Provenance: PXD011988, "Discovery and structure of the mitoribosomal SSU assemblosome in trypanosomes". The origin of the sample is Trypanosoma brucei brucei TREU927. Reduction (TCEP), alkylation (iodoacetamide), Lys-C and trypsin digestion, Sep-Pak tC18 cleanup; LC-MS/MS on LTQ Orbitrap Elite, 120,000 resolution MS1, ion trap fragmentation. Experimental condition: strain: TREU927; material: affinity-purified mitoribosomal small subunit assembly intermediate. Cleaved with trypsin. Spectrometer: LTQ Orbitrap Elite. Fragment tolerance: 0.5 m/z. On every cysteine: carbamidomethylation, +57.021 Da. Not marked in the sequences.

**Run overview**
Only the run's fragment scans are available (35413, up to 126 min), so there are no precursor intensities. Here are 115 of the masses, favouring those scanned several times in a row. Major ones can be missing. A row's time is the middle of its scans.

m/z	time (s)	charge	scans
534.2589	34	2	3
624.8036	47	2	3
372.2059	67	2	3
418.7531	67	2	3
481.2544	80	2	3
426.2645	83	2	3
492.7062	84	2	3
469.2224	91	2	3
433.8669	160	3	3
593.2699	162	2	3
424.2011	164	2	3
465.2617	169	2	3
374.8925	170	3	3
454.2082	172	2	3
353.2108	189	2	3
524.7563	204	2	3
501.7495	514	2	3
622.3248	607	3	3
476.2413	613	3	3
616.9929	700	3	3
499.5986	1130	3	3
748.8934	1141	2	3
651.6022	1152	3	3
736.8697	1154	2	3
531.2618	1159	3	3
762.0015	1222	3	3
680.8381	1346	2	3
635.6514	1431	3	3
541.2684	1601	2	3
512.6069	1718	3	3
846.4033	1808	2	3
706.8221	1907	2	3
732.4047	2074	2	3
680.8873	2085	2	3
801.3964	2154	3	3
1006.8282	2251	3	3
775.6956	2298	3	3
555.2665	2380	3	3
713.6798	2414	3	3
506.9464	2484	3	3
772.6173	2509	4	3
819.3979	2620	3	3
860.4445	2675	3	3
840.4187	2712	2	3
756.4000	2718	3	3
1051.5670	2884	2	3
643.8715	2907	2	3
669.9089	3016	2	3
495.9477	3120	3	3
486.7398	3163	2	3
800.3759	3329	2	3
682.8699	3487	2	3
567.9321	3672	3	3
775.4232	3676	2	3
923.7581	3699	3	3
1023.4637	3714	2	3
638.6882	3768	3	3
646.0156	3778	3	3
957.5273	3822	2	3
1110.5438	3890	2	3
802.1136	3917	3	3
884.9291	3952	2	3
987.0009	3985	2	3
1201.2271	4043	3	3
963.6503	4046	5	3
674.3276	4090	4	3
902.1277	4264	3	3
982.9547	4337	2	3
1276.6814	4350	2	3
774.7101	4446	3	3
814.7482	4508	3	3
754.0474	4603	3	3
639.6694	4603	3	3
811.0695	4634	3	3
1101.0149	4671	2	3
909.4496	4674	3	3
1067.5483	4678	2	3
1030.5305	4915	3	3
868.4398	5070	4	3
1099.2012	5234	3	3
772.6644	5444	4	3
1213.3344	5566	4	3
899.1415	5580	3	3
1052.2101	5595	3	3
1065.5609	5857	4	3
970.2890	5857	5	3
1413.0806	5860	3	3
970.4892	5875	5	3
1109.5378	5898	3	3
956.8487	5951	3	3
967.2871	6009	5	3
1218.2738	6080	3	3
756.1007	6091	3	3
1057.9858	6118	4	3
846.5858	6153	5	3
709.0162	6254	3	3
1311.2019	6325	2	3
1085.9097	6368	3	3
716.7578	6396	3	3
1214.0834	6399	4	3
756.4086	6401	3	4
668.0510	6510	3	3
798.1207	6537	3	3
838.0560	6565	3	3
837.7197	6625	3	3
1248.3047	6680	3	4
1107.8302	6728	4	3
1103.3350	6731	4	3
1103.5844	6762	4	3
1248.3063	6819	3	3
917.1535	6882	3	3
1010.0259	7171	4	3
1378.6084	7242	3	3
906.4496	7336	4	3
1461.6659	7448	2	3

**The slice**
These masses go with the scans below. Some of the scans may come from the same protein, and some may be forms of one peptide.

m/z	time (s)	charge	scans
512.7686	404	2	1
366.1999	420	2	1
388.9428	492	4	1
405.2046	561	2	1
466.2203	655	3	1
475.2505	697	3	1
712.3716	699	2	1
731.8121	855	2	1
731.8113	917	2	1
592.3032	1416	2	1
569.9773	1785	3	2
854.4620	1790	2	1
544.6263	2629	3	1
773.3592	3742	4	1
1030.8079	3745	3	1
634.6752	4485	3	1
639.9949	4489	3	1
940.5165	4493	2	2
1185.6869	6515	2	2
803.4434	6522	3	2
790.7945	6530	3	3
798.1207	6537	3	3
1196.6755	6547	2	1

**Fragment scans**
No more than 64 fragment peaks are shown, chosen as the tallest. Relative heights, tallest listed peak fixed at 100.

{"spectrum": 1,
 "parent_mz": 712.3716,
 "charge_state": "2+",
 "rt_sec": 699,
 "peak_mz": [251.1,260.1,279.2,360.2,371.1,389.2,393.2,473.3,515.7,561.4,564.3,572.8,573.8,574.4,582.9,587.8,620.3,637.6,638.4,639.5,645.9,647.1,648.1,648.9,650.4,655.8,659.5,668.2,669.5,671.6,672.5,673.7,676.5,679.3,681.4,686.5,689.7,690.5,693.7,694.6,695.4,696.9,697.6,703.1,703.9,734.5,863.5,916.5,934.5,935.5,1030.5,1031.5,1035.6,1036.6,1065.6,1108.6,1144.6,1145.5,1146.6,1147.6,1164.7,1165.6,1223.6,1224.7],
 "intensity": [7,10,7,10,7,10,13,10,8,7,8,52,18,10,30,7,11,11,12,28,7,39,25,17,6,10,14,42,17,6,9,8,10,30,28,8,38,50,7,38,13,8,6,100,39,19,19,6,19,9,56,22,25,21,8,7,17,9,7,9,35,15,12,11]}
What it could be:
* MKETAENFLGRK | 99%
Labelled peaks:
precursor-H2O^2+	703.1
b6	690.5
y11^2+	647.1
y10	1164.7
y10^2+	582.9
b11^2+	639.5
y9	1035.6
y9 isotope	1036.6
y6	734.5
y8	934.5
y7	863.5
y10 isotope	1165.6
y5	620.3
b3	389.2
b2	260.1
y3	360.2
y4 or b4-NH3	473.3
y10-NH3	1147.6
y8 isotope	935.5
b5	561.4
b3-H2O	371.1
y8-H2O	916.5

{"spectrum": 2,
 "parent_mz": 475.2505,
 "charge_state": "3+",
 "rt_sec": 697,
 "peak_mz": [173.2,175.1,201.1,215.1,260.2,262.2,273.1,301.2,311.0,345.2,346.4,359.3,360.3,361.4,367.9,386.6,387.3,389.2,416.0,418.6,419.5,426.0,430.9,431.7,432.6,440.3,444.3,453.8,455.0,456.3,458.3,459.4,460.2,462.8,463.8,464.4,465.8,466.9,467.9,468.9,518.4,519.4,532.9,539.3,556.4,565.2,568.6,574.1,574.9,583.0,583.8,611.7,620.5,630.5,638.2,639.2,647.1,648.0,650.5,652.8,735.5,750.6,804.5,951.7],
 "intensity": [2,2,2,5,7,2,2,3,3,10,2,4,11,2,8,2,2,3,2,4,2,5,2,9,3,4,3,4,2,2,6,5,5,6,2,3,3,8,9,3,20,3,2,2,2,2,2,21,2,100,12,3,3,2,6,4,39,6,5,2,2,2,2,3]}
Same neutral mass as scan 1, at another charge and at about the same time. Shared peaks include that scan's b2, b3, y3, y5, y10^2+ and y11^2+.
What it could be:
* MKETAENFLGRK | 99%
Labelled peaks:
y10^2+	583.0
y11^2+	647.1
y10-H2O^2+	574.1
y9^2+	518.4
y3	360.3
y11^3+	431.7
y8^2+	467.9
y6^2+	367.9
b2	260.2
b3	389.2
y5	620.5
y4-NH3	456.3
y3 isotope	361.4

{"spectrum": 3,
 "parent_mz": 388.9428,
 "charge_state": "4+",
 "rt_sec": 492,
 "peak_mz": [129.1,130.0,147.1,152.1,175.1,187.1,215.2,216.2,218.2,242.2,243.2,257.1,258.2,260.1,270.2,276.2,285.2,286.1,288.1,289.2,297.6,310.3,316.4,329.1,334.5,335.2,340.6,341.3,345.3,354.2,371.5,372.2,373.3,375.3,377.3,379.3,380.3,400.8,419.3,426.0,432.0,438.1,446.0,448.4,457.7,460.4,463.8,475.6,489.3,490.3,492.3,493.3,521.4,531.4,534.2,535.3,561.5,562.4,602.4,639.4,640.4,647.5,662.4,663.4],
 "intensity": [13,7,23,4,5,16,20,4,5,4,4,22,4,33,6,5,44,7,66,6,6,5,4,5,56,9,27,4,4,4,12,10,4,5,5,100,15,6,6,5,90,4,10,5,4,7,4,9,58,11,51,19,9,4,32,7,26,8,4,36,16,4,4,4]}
What it could be:
* RFDDEHIQHDIK | 99%
Labelled peaks:
b10^3+	432.0
y2	260.1
b4	534.2
y8^3+	340.6
y1	147.1
a1 or y1-H2O	129.1
y7^2+	446.0
b8^2+	521.4
b4 isotope	535.3
b3	419.3
a2	276.2
y6^2+	377.3
y3	375.3

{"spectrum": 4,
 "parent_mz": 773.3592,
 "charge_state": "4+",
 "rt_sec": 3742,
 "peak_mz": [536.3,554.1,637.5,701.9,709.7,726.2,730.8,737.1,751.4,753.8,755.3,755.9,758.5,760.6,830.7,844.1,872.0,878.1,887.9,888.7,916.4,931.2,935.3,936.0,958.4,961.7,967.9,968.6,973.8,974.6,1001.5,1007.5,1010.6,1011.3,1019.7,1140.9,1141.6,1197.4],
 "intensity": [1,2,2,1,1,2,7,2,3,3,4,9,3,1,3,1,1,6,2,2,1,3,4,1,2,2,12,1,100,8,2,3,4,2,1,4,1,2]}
What it could be:
* ATN[Deamidated]GDTHLGGEDFDLCLSDHILEEFRK | 45%
Labelled peaks:
y25^3+	973.8
y25-H2O^3+ or y25-NH3^3+	967.9
y19^2+	1140.9
y24^3+	935.3
y13^2+	830.7
y20^2+	1197.4
y14^2+	887.9

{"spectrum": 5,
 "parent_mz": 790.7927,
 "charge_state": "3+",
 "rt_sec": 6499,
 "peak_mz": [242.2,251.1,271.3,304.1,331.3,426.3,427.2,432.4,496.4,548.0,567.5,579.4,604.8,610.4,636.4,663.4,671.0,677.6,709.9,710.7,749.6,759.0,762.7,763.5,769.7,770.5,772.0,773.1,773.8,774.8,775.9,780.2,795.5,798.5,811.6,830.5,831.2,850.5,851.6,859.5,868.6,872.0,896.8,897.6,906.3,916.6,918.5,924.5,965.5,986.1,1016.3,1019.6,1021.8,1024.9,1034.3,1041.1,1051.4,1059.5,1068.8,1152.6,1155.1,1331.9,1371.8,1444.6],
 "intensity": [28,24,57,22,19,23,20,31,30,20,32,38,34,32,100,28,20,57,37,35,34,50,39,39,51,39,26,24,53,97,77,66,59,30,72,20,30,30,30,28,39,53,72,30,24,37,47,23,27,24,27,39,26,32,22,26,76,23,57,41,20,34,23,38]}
What it could be:
* GLVLLDVTPLSLGIETLGGVFTR | 90%
Labelled peaks:
y6	636.4
y20^2+	1051.4
b8 or b16^2+	811.6
b18^2+	896.8
y5	579.4
y7	749.6
b5	496.4
y16^2+	831.2
y8	850.5
a3	242.2
b10	1021.8

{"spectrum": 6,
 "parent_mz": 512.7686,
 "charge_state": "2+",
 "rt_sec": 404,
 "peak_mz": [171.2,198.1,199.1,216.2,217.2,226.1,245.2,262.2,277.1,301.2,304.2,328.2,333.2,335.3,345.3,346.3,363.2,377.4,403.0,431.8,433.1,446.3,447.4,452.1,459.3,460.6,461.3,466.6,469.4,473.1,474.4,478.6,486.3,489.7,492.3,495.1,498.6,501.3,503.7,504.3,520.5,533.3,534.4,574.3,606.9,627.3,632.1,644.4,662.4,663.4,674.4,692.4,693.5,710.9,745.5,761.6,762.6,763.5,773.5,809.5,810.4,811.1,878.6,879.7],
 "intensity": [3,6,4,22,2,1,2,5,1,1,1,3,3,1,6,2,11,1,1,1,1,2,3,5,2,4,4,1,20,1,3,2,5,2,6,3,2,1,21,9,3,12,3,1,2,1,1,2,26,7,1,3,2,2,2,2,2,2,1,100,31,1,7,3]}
What it could be:
* SKFESLADK | 99%
Labelled peaks:
y7	809.5
y7 isotope	810.4
y6	662.4
b2	216.2
precursor-H2O^2+	503.7
y8^2+	469.4
y5	533.3
b3	363.2
b8	878.6
y6 isotope	663.4
b4	492.3
b3-H2O	345.3
y2	262.2
b6	692.4
y3	333.2
y5 isotope	534.4
b4-H2O	474.4
b8 isotope	879.7
b7-H2O	745.5
b6 isotope	693.5

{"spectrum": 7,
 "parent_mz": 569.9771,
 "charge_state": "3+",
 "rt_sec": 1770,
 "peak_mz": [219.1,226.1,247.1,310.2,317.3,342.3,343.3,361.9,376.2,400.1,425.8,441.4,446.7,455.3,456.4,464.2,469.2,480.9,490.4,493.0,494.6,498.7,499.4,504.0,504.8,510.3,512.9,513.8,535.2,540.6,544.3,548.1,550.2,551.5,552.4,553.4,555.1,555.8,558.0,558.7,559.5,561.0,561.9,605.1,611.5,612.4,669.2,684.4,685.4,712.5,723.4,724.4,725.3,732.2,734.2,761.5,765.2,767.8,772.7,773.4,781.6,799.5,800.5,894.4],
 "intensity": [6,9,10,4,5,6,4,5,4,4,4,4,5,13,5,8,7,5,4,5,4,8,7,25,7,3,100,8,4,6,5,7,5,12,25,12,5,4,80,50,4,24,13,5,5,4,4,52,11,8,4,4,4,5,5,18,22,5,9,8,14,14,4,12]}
What it could be:
* RQAITNPQSTFFAVK | 99%
Labelled peaks:
y9^2+	512.9
b6	684.4
b5-H2O	552.4
y9-H2O^2+	504.0
y10-H2O^2+	561.0
b14^2+ or b7	781.6
y7	799.5
b8^2+ or y8-H2O^2+	455.3
b5-H2O isotope	553.4
b6 isotope	685.4
b14-H2O^2+	772.7
y3	317.3
y7 isotope	800.5

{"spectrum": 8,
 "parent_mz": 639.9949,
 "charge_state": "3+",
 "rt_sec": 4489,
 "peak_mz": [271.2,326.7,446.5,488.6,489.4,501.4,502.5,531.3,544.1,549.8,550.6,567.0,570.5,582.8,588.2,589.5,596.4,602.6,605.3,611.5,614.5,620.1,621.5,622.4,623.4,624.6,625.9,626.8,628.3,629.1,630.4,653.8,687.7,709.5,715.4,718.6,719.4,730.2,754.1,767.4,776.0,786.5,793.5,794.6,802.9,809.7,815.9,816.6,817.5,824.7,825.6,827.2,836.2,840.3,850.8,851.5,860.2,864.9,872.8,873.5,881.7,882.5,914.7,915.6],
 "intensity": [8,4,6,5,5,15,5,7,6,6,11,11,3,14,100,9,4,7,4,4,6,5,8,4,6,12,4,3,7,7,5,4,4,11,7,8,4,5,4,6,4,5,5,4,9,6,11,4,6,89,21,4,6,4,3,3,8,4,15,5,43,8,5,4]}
What it could be:
* GVNPDEAVALGAATLGGVLR with a calcium ion in place of two protons (+37.947 Da); the site is not settled | 90%
Labelled peaks:
y17^2+	824.7
y18^2+	881.7
y5	501.4
b19^2+ or y18-H2O^2+	872.8
b15^2+ or y15-H2O^2+	709.5
b12^2+	567.0
y6	614.5
y8	786.5
y10	914.7
y5 isotope	502.5

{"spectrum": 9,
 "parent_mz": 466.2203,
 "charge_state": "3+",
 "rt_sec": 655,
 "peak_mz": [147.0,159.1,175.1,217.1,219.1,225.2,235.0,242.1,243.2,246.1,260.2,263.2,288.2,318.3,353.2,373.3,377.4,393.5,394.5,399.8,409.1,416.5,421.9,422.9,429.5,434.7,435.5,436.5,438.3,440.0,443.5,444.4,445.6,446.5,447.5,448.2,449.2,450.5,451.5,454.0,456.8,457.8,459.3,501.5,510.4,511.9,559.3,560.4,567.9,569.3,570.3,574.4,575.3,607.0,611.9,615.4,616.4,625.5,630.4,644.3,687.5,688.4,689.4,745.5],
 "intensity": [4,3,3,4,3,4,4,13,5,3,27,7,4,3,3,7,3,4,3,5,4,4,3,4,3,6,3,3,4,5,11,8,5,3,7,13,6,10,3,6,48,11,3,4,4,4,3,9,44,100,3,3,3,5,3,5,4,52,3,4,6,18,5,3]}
Relative to scan 3, this peptide measures about 156.10 Da lighter. The peaks in common include that scan's y1 and y2. Shifted by that mass, divided by the ion's charge: that scan's b3 to 263.2 (b2 here), b8^2+ to 443.5 (b7^2+ here).
What it could be:
* FDDEHIQHDIK | 99%
Labelled peaks:
b9^2+	569.3
y10^2+	625.5
y9^2+	567.9
y2	260.2
y2-H2O	242.1
b7^2+	443.5
b9-H2O^2+	560.4
b2	263.2
y1	147.0
b5	644.3

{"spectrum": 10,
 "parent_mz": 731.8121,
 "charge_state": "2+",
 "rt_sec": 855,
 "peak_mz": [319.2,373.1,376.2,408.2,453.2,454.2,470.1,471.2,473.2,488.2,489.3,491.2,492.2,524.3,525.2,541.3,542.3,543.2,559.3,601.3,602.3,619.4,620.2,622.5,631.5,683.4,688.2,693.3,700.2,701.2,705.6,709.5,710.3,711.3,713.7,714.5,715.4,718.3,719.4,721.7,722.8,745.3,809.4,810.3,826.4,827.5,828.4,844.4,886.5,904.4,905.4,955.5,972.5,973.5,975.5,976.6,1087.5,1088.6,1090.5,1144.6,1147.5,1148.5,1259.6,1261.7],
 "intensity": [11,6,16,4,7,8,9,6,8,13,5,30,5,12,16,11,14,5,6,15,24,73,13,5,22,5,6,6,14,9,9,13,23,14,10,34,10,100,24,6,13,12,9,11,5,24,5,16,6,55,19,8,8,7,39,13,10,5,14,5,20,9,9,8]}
What it could be:
* SNNGDAWVQDGN[Deamidated]GK | 98%
Labelled peaks:
y7	718.3
y6	619.4
y8	904.4
y9	975.5
y5	491.2
y7 isotope	719.4
y6-NH3	602.3
b8-NH3	827.5
y12^2+	631.5
y11	1147.5
y8 isotope	905.4
b8	844.4
y4	376.2
y6-H2O	601.3
y10	1090.5
b6-NH3	542.3
precursor-H2O^2+	722.8
b5	488.2
y9 isotope	976.6
y6 isotope	620.2
b7	745.3
y3	319.2
b6-H2O	541.3
b10	1087.5
b5-H2O	470.1
b12	1259.6
y11 isotope	1148.5
b9	972.5
b9-NH3	955.5
y5-H2O	473.2
y12	1261.7
y8-H2O	886.5
b6	559.3
b4	373.1
b5 isotope	489.3
b10 isotope	1088.6
b11	1144.6
y5 isotope	492.2
b6-NH3 isotope	543.2
b8-NH3 isotope	828.4
b8-H2O	826.4

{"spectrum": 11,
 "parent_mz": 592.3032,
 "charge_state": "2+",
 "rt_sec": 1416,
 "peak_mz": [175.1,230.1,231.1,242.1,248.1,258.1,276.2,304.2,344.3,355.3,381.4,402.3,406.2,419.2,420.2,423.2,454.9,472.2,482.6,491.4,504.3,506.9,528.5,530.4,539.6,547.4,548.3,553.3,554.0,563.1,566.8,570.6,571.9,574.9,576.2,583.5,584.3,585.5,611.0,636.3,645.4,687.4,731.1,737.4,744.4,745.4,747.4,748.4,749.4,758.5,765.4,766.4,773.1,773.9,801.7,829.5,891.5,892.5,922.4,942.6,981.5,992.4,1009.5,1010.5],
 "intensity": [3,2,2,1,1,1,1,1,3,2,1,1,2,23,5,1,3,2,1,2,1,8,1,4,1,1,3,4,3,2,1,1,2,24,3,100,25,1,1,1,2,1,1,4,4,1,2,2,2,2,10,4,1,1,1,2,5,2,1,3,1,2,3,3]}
What it could be:
* QFFGREPFR | 99%
Labelled peaks:
precursor-H2O^2+	583.5
precursor-NH3^2+	584.3
y3	419.2
b6	765.4
y7-NH3	891.5
y3 isotope	420.2
b6 isotope	766.4
a6	737.4
y6-NH3	744.4
y4	548.3
y1	175.1
b8	1009.5
y7^2+	454.9
y7-NH3 isotope	892.5
y6-NH3 isotope	745.4

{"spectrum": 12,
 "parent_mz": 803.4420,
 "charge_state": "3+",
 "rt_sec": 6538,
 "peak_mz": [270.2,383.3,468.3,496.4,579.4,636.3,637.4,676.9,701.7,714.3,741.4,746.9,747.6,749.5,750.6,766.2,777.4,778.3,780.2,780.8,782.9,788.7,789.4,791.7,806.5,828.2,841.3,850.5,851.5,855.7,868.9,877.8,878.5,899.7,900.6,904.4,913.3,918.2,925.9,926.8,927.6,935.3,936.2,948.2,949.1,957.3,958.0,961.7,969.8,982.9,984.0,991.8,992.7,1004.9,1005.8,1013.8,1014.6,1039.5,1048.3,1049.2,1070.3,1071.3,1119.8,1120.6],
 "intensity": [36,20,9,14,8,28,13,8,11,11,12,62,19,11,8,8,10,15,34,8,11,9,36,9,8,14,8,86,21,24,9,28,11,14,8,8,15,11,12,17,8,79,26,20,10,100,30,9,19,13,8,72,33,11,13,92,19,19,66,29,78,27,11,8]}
What it could be:
* GLVLLDVTPLSLGIETLGGVFTR plus a calcium ion in place of two protons (+37.947 Da), site not determined | 40%
Labelled peaks:
y18^2+	957.3
y19^2+	1013.8
y8	850.5
b19-H2O^2+	935.3
y20^2+	1070.3
b3	270.2
b15^2+	780.2
y6	636.3
y8 isotope	851.5
b4	383.3
b5	496.4
y6 isotope	637.4
y7	749.5
y21^2+	1119.8
y15^2+	780.8
y5	579.4

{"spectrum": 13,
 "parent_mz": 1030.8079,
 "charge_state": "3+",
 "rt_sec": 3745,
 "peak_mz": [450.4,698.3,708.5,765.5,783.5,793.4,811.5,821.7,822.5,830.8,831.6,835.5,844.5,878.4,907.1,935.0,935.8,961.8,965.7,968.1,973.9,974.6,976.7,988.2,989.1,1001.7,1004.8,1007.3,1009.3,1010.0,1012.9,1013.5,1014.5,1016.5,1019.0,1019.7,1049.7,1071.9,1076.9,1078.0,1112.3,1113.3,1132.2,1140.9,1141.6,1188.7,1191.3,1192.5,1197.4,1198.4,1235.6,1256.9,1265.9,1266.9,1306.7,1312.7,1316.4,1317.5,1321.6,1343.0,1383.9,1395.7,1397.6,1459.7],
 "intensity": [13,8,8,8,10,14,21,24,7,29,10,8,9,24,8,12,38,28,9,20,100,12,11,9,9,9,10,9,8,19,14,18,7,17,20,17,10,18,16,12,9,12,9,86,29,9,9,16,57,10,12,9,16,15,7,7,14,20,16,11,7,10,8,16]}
What it could be:
* ATN[Deamidated]GDTHLGGEDFDLCLSDHILEEFRK | 80%
Labelled peaks:
y25^3+	973.9
y19^2+	1140.9
y20^2+	1197.4
y13^2+	830.8
y15^2+	961.8
y6	821.7
b8	811.5
y8	1071.9
y25^2+	1459.7
b22^2+	1192.5
y21^2+	1265.9
y22^2+	1316.4
y3	450.4
y18^2+	1112.3
y5	708.5
b7	698.3
y6 isotope	822.5

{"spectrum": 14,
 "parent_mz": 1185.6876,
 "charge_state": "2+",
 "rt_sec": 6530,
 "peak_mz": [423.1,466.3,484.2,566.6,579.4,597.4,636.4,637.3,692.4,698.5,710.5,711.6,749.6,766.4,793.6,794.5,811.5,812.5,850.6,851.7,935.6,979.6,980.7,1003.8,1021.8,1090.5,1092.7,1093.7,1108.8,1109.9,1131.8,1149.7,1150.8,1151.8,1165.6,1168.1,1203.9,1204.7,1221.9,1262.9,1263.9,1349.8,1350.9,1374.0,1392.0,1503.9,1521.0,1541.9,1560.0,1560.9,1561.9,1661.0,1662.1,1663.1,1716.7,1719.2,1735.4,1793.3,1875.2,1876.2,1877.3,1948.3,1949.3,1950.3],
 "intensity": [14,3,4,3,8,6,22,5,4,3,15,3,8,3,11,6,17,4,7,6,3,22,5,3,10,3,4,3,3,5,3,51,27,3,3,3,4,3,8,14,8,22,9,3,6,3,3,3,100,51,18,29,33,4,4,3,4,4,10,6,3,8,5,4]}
Same neutral mass as scan 5, in a different charge state. The peaks in common include scan 5's b10, y5, y6, y7 and y8.
What it could be:
* GLVLLDVTPLSLGIETLGGVFTR | 99%
Labelled peaks:
y15	1560.0
y11	1149.7
y15 isotope	1560.9
y16 isotope	1662.1
y16	1661.0
y11 isotope	1150.8
y13	1349.8
y6	636.4
y9	979.6
b8	811.5
b7	710.5
y12	1262.9
y3	423.1
b8-H2O	793.6
b10	1021.8
y18	1875.2
y13 isotope	1350.9
y12 isotope	1263.9
y5	579.4
b20	1948.3
b12	1221.9
y7	749.6
y8	850.6
b14	1392.0
y18 isotope	1876.2
y9 isotope	980.7
y6 isotope	637.3
b20 isotope	1949.3
b12-H2O	1203.9
y10	1092.7
b7-H2O	692.4
b8 isotope	812.5
y15-H2O	1541.9
y11-H2O	1131.8
b10-H2O	1003.8
b12-H2O isotope	1204.7
b14-H2O	1374.0
b15	1521.0
b11	1108.8
y10 isotope	1093.7
b7 isotope	711.6

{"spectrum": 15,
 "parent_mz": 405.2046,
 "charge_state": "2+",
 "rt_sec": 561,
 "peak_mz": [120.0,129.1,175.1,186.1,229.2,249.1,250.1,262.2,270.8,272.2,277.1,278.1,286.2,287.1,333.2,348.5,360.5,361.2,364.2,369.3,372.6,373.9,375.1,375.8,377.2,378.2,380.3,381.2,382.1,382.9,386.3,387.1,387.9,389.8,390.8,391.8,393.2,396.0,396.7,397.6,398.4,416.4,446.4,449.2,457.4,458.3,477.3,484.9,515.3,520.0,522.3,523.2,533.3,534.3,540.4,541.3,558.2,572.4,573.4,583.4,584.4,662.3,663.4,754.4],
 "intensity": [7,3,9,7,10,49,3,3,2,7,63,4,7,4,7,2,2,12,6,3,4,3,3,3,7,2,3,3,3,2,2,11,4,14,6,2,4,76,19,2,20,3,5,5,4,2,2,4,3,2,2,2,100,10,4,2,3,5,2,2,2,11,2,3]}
Compared with scan 6, this peptide measures about 215.13 Da lighter. Shared peaks include scan 6's y2, y3, y5 and y6. Shifted by that mass: that scan's b4 to 277.1 (b2 here), b6 to 477.3 (b4 here).
What it could be:
* FESLADK | 99%
Labelled peaks:
y5	533.3
precursor-H2O^2+	396.0
b2	277.1
a2	249.1
y6	662.3
y5 isotope	534.3
y3	333.2
b3	364.2
a4	449.2
y1-H2O	129.1
y2	262.2
y5-H2O	515.3
b4	477.3

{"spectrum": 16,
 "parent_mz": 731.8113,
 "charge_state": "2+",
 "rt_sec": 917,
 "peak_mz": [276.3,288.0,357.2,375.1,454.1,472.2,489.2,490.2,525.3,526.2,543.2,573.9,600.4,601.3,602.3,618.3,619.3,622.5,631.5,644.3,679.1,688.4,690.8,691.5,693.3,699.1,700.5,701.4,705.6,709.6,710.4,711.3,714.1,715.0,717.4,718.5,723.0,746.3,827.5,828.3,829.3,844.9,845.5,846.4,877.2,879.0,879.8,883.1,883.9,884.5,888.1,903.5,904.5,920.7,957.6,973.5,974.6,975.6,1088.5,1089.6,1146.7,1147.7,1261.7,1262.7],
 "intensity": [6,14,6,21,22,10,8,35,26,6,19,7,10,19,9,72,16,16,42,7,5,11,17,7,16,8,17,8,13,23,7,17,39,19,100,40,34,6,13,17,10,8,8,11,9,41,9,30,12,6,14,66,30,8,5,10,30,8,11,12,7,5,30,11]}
What it could be:
* SNN[Deamidated]GDAWVQDGNGK | 95%
Labelled peaks:
y7	717.4
y6	618.3
y8	903.5
y12^2+	631.5
y7 isotope	718.5
y5	490.2
precursor-H2O^2+	723.0
y12	1261.7
y9	974.6
y8 isotope	904.5
y4	375.1
y6-NH3	601.3
b6-NH3	543.2
b8-NH3	828.3
y6 isotope	619.3
b8-H2O	827.5
y10	1089.6
y13^2+	688.4
y12 isotope	1262.7
b10	1088.5
y6-H2O	600.4
b5-NH3	472.2
b9	973.5
b8-NH3 isotope	829.3
y6-NH3 isotope	602.3
y9 isotope	975.6
b5	489.2
b8	845.5
y11	1146.7
y11^2+	573.9
b7	746.3
y9-NH3	957.6
y11 isotope	1147.7

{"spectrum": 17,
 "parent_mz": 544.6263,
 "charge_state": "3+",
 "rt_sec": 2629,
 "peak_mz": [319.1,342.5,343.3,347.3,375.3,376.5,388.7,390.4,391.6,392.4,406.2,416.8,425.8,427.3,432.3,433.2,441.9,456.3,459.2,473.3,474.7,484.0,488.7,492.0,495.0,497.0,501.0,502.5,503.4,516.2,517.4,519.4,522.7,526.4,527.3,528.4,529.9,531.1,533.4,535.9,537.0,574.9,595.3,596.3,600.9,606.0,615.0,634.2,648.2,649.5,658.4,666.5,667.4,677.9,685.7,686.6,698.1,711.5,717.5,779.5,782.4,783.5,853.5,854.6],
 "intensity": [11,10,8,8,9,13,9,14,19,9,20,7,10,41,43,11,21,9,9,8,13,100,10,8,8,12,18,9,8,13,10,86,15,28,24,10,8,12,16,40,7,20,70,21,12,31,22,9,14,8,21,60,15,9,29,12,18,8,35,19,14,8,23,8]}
What it could be:
* VVNEPTAAALAYGLDK | 99%
Labelled peaks:
b10^2+	484.0
b11^2+	519.4
y5	595.3
y6	666.5
y4	432.3
b9^2+	427.3
y14^2+	717.5
b9	853.5
y5 isotope	596.3
y7	779.5
y6 isotope	667.4
b8	782.4
b12^2+	600.9
y10^2+	497.0
y4 isotope	433.2
y8^2+	425.8
y3	375.3
b8 isotope	783.5
b9 isotope	854.6
b7	711.5
y8-H2O^2+	416.8

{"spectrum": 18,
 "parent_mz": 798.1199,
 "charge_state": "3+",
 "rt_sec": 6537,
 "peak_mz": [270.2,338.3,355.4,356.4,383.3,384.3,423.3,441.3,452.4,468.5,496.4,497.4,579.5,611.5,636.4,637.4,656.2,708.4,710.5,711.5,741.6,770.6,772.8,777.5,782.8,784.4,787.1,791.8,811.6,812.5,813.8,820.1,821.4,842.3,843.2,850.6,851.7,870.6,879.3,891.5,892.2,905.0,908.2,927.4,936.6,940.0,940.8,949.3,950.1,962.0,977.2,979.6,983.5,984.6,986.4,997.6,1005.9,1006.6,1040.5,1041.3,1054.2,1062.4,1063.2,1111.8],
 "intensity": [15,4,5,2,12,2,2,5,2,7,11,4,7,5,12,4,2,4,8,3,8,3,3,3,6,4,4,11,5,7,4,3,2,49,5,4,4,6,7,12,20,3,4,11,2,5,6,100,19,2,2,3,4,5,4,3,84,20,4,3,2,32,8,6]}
Against scan 14, the neutral mass is about 21.98 Da heavier. Recurring here: that scan's b7, b8, y3, y5, y6 and y8.
What it could be:
* GLVLLDVTPLSLGIETLGGVFTR, carrying a sodium ion in place of a proton (+21.982 Da) at an undetermined site | 90%
Labelled peaks:
y18^2+	949.3
y19^2+	1005.9
y16^2+	842.3
y20^2+	1062.4
b3	270.2
b4	383.3
y17^2+	891.5
y6	636.4
y15^2+	791.8
b5	496.4
b7	710.5
y5	579.5
y21^2+	1111.8
b8	811.6
b5 isotope	497.4
y6 isotope	637.4
y8	850.6
b7 isotope	711.5
y3	423.3
b4 isotope	384.3

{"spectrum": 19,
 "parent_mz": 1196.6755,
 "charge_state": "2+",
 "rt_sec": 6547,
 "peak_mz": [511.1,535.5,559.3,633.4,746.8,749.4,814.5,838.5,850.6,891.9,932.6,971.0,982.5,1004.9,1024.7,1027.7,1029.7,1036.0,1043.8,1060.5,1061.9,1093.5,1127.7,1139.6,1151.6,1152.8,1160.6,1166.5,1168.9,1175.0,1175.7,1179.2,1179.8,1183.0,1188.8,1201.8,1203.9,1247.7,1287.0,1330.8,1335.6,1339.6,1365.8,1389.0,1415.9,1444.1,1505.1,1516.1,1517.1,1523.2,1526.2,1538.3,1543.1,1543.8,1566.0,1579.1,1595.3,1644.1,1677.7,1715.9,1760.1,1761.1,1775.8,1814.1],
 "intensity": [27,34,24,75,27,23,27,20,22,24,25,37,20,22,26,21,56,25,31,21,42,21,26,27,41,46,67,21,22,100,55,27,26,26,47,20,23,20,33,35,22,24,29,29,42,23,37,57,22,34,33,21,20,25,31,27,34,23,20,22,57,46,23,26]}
What it could be: no reliable match

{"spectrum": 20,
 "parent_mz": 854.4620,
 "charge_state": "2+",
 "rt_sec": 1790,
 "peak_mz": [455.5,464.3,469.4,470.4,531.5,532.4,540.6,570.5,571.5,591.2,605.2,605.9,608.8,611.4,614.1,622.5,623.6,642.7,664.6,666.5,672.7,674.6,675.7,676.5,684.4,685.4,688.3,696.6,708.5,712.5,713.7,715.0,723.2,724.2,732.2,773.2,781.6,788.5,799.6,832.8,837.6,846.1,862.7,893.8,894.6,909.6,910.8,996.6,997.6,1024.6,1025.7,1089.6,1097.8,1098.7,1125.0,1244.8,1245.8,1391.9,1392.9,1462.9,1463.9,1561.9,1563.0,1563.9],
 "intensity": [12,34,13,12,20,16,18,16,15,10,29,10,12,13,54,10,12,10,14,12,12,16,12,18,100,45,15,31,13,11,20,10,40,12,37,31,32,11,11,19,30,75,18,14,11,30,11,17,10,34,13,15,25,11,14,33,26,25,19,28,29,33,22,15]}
What it could be:
* RQAITNPQSTFFAVK | 99%
Labelled peaks:
b6	684.4
b6 isotope	685.4
b13^2+	732.2
y4	464.3
y9	1024.6
b14	1561.9
b11	1244.8
b7	781.6
b12^2+	696.6
b8	909.6
b13 isotope	1463.9
b13	1462.9
b11 isotope	1245.8
b10	1097.8
b12	1391.9
b14 isotope	1563.0
b12 isotope	1392.9
b9	996.6
b5	570.5
b4	469.4
y9 isotope	1025.7
b6-H2O	666.5
b8^2+ or y8-H2O^2+	455.5
b8 isotope	910.8
y7	799.6
b10 isotope	1098.7
y6	712.5
b9 isotope	997.6

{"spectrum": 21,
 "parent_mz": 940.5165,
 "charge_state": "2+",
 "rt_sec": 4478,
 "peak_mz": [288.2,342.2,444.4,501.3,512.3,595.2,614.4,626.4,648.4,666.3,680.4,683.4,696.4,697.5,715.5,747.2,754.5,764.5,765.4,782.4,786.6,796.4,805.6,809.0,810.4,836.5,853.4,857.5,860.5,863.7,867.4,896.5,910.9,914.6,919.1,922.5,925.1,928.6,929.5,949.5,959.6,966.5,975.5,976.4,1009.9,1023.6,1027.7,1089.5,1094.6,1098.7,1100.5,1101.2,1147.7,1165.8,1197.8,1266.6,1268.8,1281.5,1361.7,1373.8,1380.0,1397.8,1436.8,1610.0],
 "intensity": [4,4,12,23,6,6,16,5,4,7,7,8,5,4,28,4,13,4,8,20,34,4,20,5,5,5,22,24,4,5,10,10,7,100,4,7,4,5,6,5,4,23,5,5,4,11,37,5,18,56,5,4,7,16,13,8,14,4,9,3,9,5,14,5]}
Against scan 8, this peptide measures about 37.94 Da lighter. The peaks in common include that scan's y5, y6, y8 and y10. Moved by the same mass, divided by the ion's charge: that scan's y17^2+ to 805.6.
What it could be:
* GVNPDEAVALGAATLGGVLR | 99%
Labelled peaks:
y10	914.6
y12	1098.7
y11	1027.7
y8	786.6
y7	715.5
y9	857.5
y5	501.3
b10	966.5
b9	853.4
y17^2+	805.6
b8	782.4
b12	1094.6
y6	614.4
b13	1165.8
y14	1268.8
b16	1436.8
y13	1197.8
a8	754.5
y4	444.4
b11	1023.6
y10-H2O	896.5
b15 or y15-H2O	1380.0
b15-H2O	1361.7
b7	683.4
b14	1266.6
b8-NH3	765.4
b7-NH3	666.3
b13-H2O	1147.7
b6-NH3	595.2
b9-NH3	836.5
y15	1397.8
y17	1610.0
b10-NH3	949.5
b8-H2O	764.5
y2	288.2

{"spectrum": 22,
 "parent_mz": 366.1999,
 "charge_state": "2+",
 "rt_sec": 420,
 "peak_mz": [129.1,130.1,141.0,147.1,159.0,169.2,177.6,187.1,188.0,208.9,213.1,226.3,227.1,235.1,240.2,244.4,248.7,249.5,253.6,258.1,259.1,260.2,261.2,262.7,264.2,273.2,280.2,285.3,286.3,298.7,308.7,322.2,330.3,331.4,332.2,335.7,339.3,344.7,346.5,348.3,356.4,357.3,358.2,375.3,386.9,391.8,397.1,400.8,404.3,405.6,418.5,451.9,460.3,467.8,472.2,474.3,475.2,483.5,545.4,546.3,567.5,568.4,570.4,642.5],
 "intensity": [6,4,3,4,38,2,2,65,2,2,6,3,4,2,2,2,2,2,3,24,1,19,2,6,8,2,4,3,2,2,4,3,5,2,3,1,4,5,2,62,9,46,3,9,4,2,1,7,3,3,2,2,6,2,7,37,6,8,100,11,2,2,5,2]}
What it could be:
* DAAVDLK | 99%
Labelled peaks:
y5	545.4
b2	187.1
a2	159.0
y4	474.3
b3	258.1
y2	260.2
y5 isotope	546.3
y3	375.3
b5	472.2
y1-H2O	129.1
y4 isotope	475.2
y1	147.1
b3-H2O	240.2

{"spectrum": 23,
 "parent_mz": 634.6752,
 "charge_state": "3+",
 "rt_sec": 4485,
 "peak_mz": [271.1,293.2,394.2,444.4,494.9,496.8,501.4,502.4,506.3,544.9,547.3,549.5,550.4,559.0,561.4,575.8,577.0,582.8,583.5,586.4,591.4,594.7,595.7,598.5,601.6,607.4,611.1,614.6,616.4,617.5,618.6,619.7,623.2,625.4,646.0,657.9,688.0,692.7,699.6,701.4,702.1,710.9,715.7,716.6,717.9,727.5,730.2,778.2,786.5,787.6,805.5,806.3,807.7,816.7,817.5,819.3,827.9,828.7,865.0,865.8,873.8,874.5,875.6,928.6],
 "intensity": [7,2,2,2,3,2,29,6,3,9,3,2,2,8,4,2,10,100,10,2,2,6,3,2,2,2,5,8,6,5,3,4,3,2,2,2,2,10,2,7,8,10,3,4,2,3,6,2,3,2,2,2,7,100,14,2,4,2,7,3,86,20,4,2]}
Compared with scan 21, the neutral mass is about 21.99 Da heavier. Recurring here: that scan's y4, y5 and y8. Moved by the same mass, divided by the ion's charge: that scan's y17^2+ to 816.7.
What it could be:
* GVNPDEAVALGAATLGGVLR with a sodium ion in place of a proton (+21.982 Da); the site is not settled | 90%
Labelled peaks:
y17^2+	816.7
y18^2+	873.8
y5	501.4
b15-H2O^2+	692.7
y15^2+	710.9
b12^2+	559.0
y5 isotope	502.4
y8	786.5
y4	444.4
y8 isotope	787.6

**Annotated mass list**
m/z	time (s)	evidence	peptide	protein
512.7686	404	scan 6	SKFESLADK	Tb06.4F7.750
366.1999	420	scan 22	DAAVDLK	Tb06.4F7.750
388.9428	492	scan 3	RFDDEHIQHDIK	Tb06.4F7.750
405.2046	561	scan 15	FESLADK	Tb06.4F7.750
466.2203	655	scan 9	FDDEHIQHDIK	Tb06.4F7.750
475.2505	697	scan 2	MKETAENFLGRK	Tb06.4F7.750
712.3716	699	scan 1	MKETAENFLGRK	Tb06.4F7.750
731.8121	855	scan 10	SNNGDAWVQDGN[Deamidated]GK	Tb06.4F7.750
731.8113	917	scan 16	SNN[Deamidated]GDAWVQDGNGK	Tb06.4F7.750
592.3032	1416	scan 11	QFFGREPFR	Tb06.4F7.750
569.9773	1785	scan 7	RQAITNPQSTFFAVK	Tb06.4F7.750
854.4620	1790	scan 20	RQAITNPQSTFFAVK	Tb06.4F7.750
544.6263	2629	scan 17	VVNEPTAAALAYGLDK	Tb06.4F7.750
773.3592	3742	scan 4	ATN[Deamidated]GDTHLGGEDFDLCLSDHILEEFRK (only a guess)	Tb06.4F7.750, if the peptide is right
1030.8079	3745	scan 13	ATN[Deamidated]GDTHLGGEDFDLCLSDHILEEFRK (uncertain)	Tb06.4F7.750, if the peptide is right
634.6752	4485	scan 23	GVNPDEAVALGAATLGGVLR + a sodium ion in place of a proton (+21.982 Da) (site open)	Tb06.4F7.750
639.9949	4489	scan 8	GVNPDEAVALGAATLGGVLR + a calcium ion in place of two protons (+37.947 Da) (site open)	Tb06.4F7.750
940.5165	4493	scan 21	GVNPDEAVALGAATLGGVLR	Tb06.4F7.750
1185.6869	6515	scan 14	GLVLLDVTPLSLGIETLGGVFTR	Tb06.4F7.750
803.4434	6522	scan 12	GLVLLDVTPLSLGIETLGGVFTR, carrying a calcium ion in place of two protons (+37.947 Da) at an undetermined site (only a guess)	Tb06.4F7.750, if the peptide is right
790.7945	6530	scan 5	GLVLLDVTPLSLGIETLGGVFTR	Tb06.4F7.750
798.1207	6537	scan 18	GLVLLDVTPLSLGIETLGGVFTR and a sodium ion in place of a proton (+21.982 Da), position not fixed by the fragments	Tb06.4F7.750
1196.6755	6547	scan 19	unlabelled	-

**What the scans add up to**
- Scans 1, 2, 3, 5, 6, 7, 8, 9, 10, 11, 14, 15, 16, 17, 18, 20, 21, 22 and 23: 12 peptides of Heat shock 70 kDa protein, mitochondrial, putative (Tb06.4F7.750, Q585X3). These scans cover residues 80-94, 100-111, 120-133, 148-159, 193-208, 323-331, 346-352, 375-403 and 408-430 of its 657 residues. Scans 4, 12 and 13 may belong here too.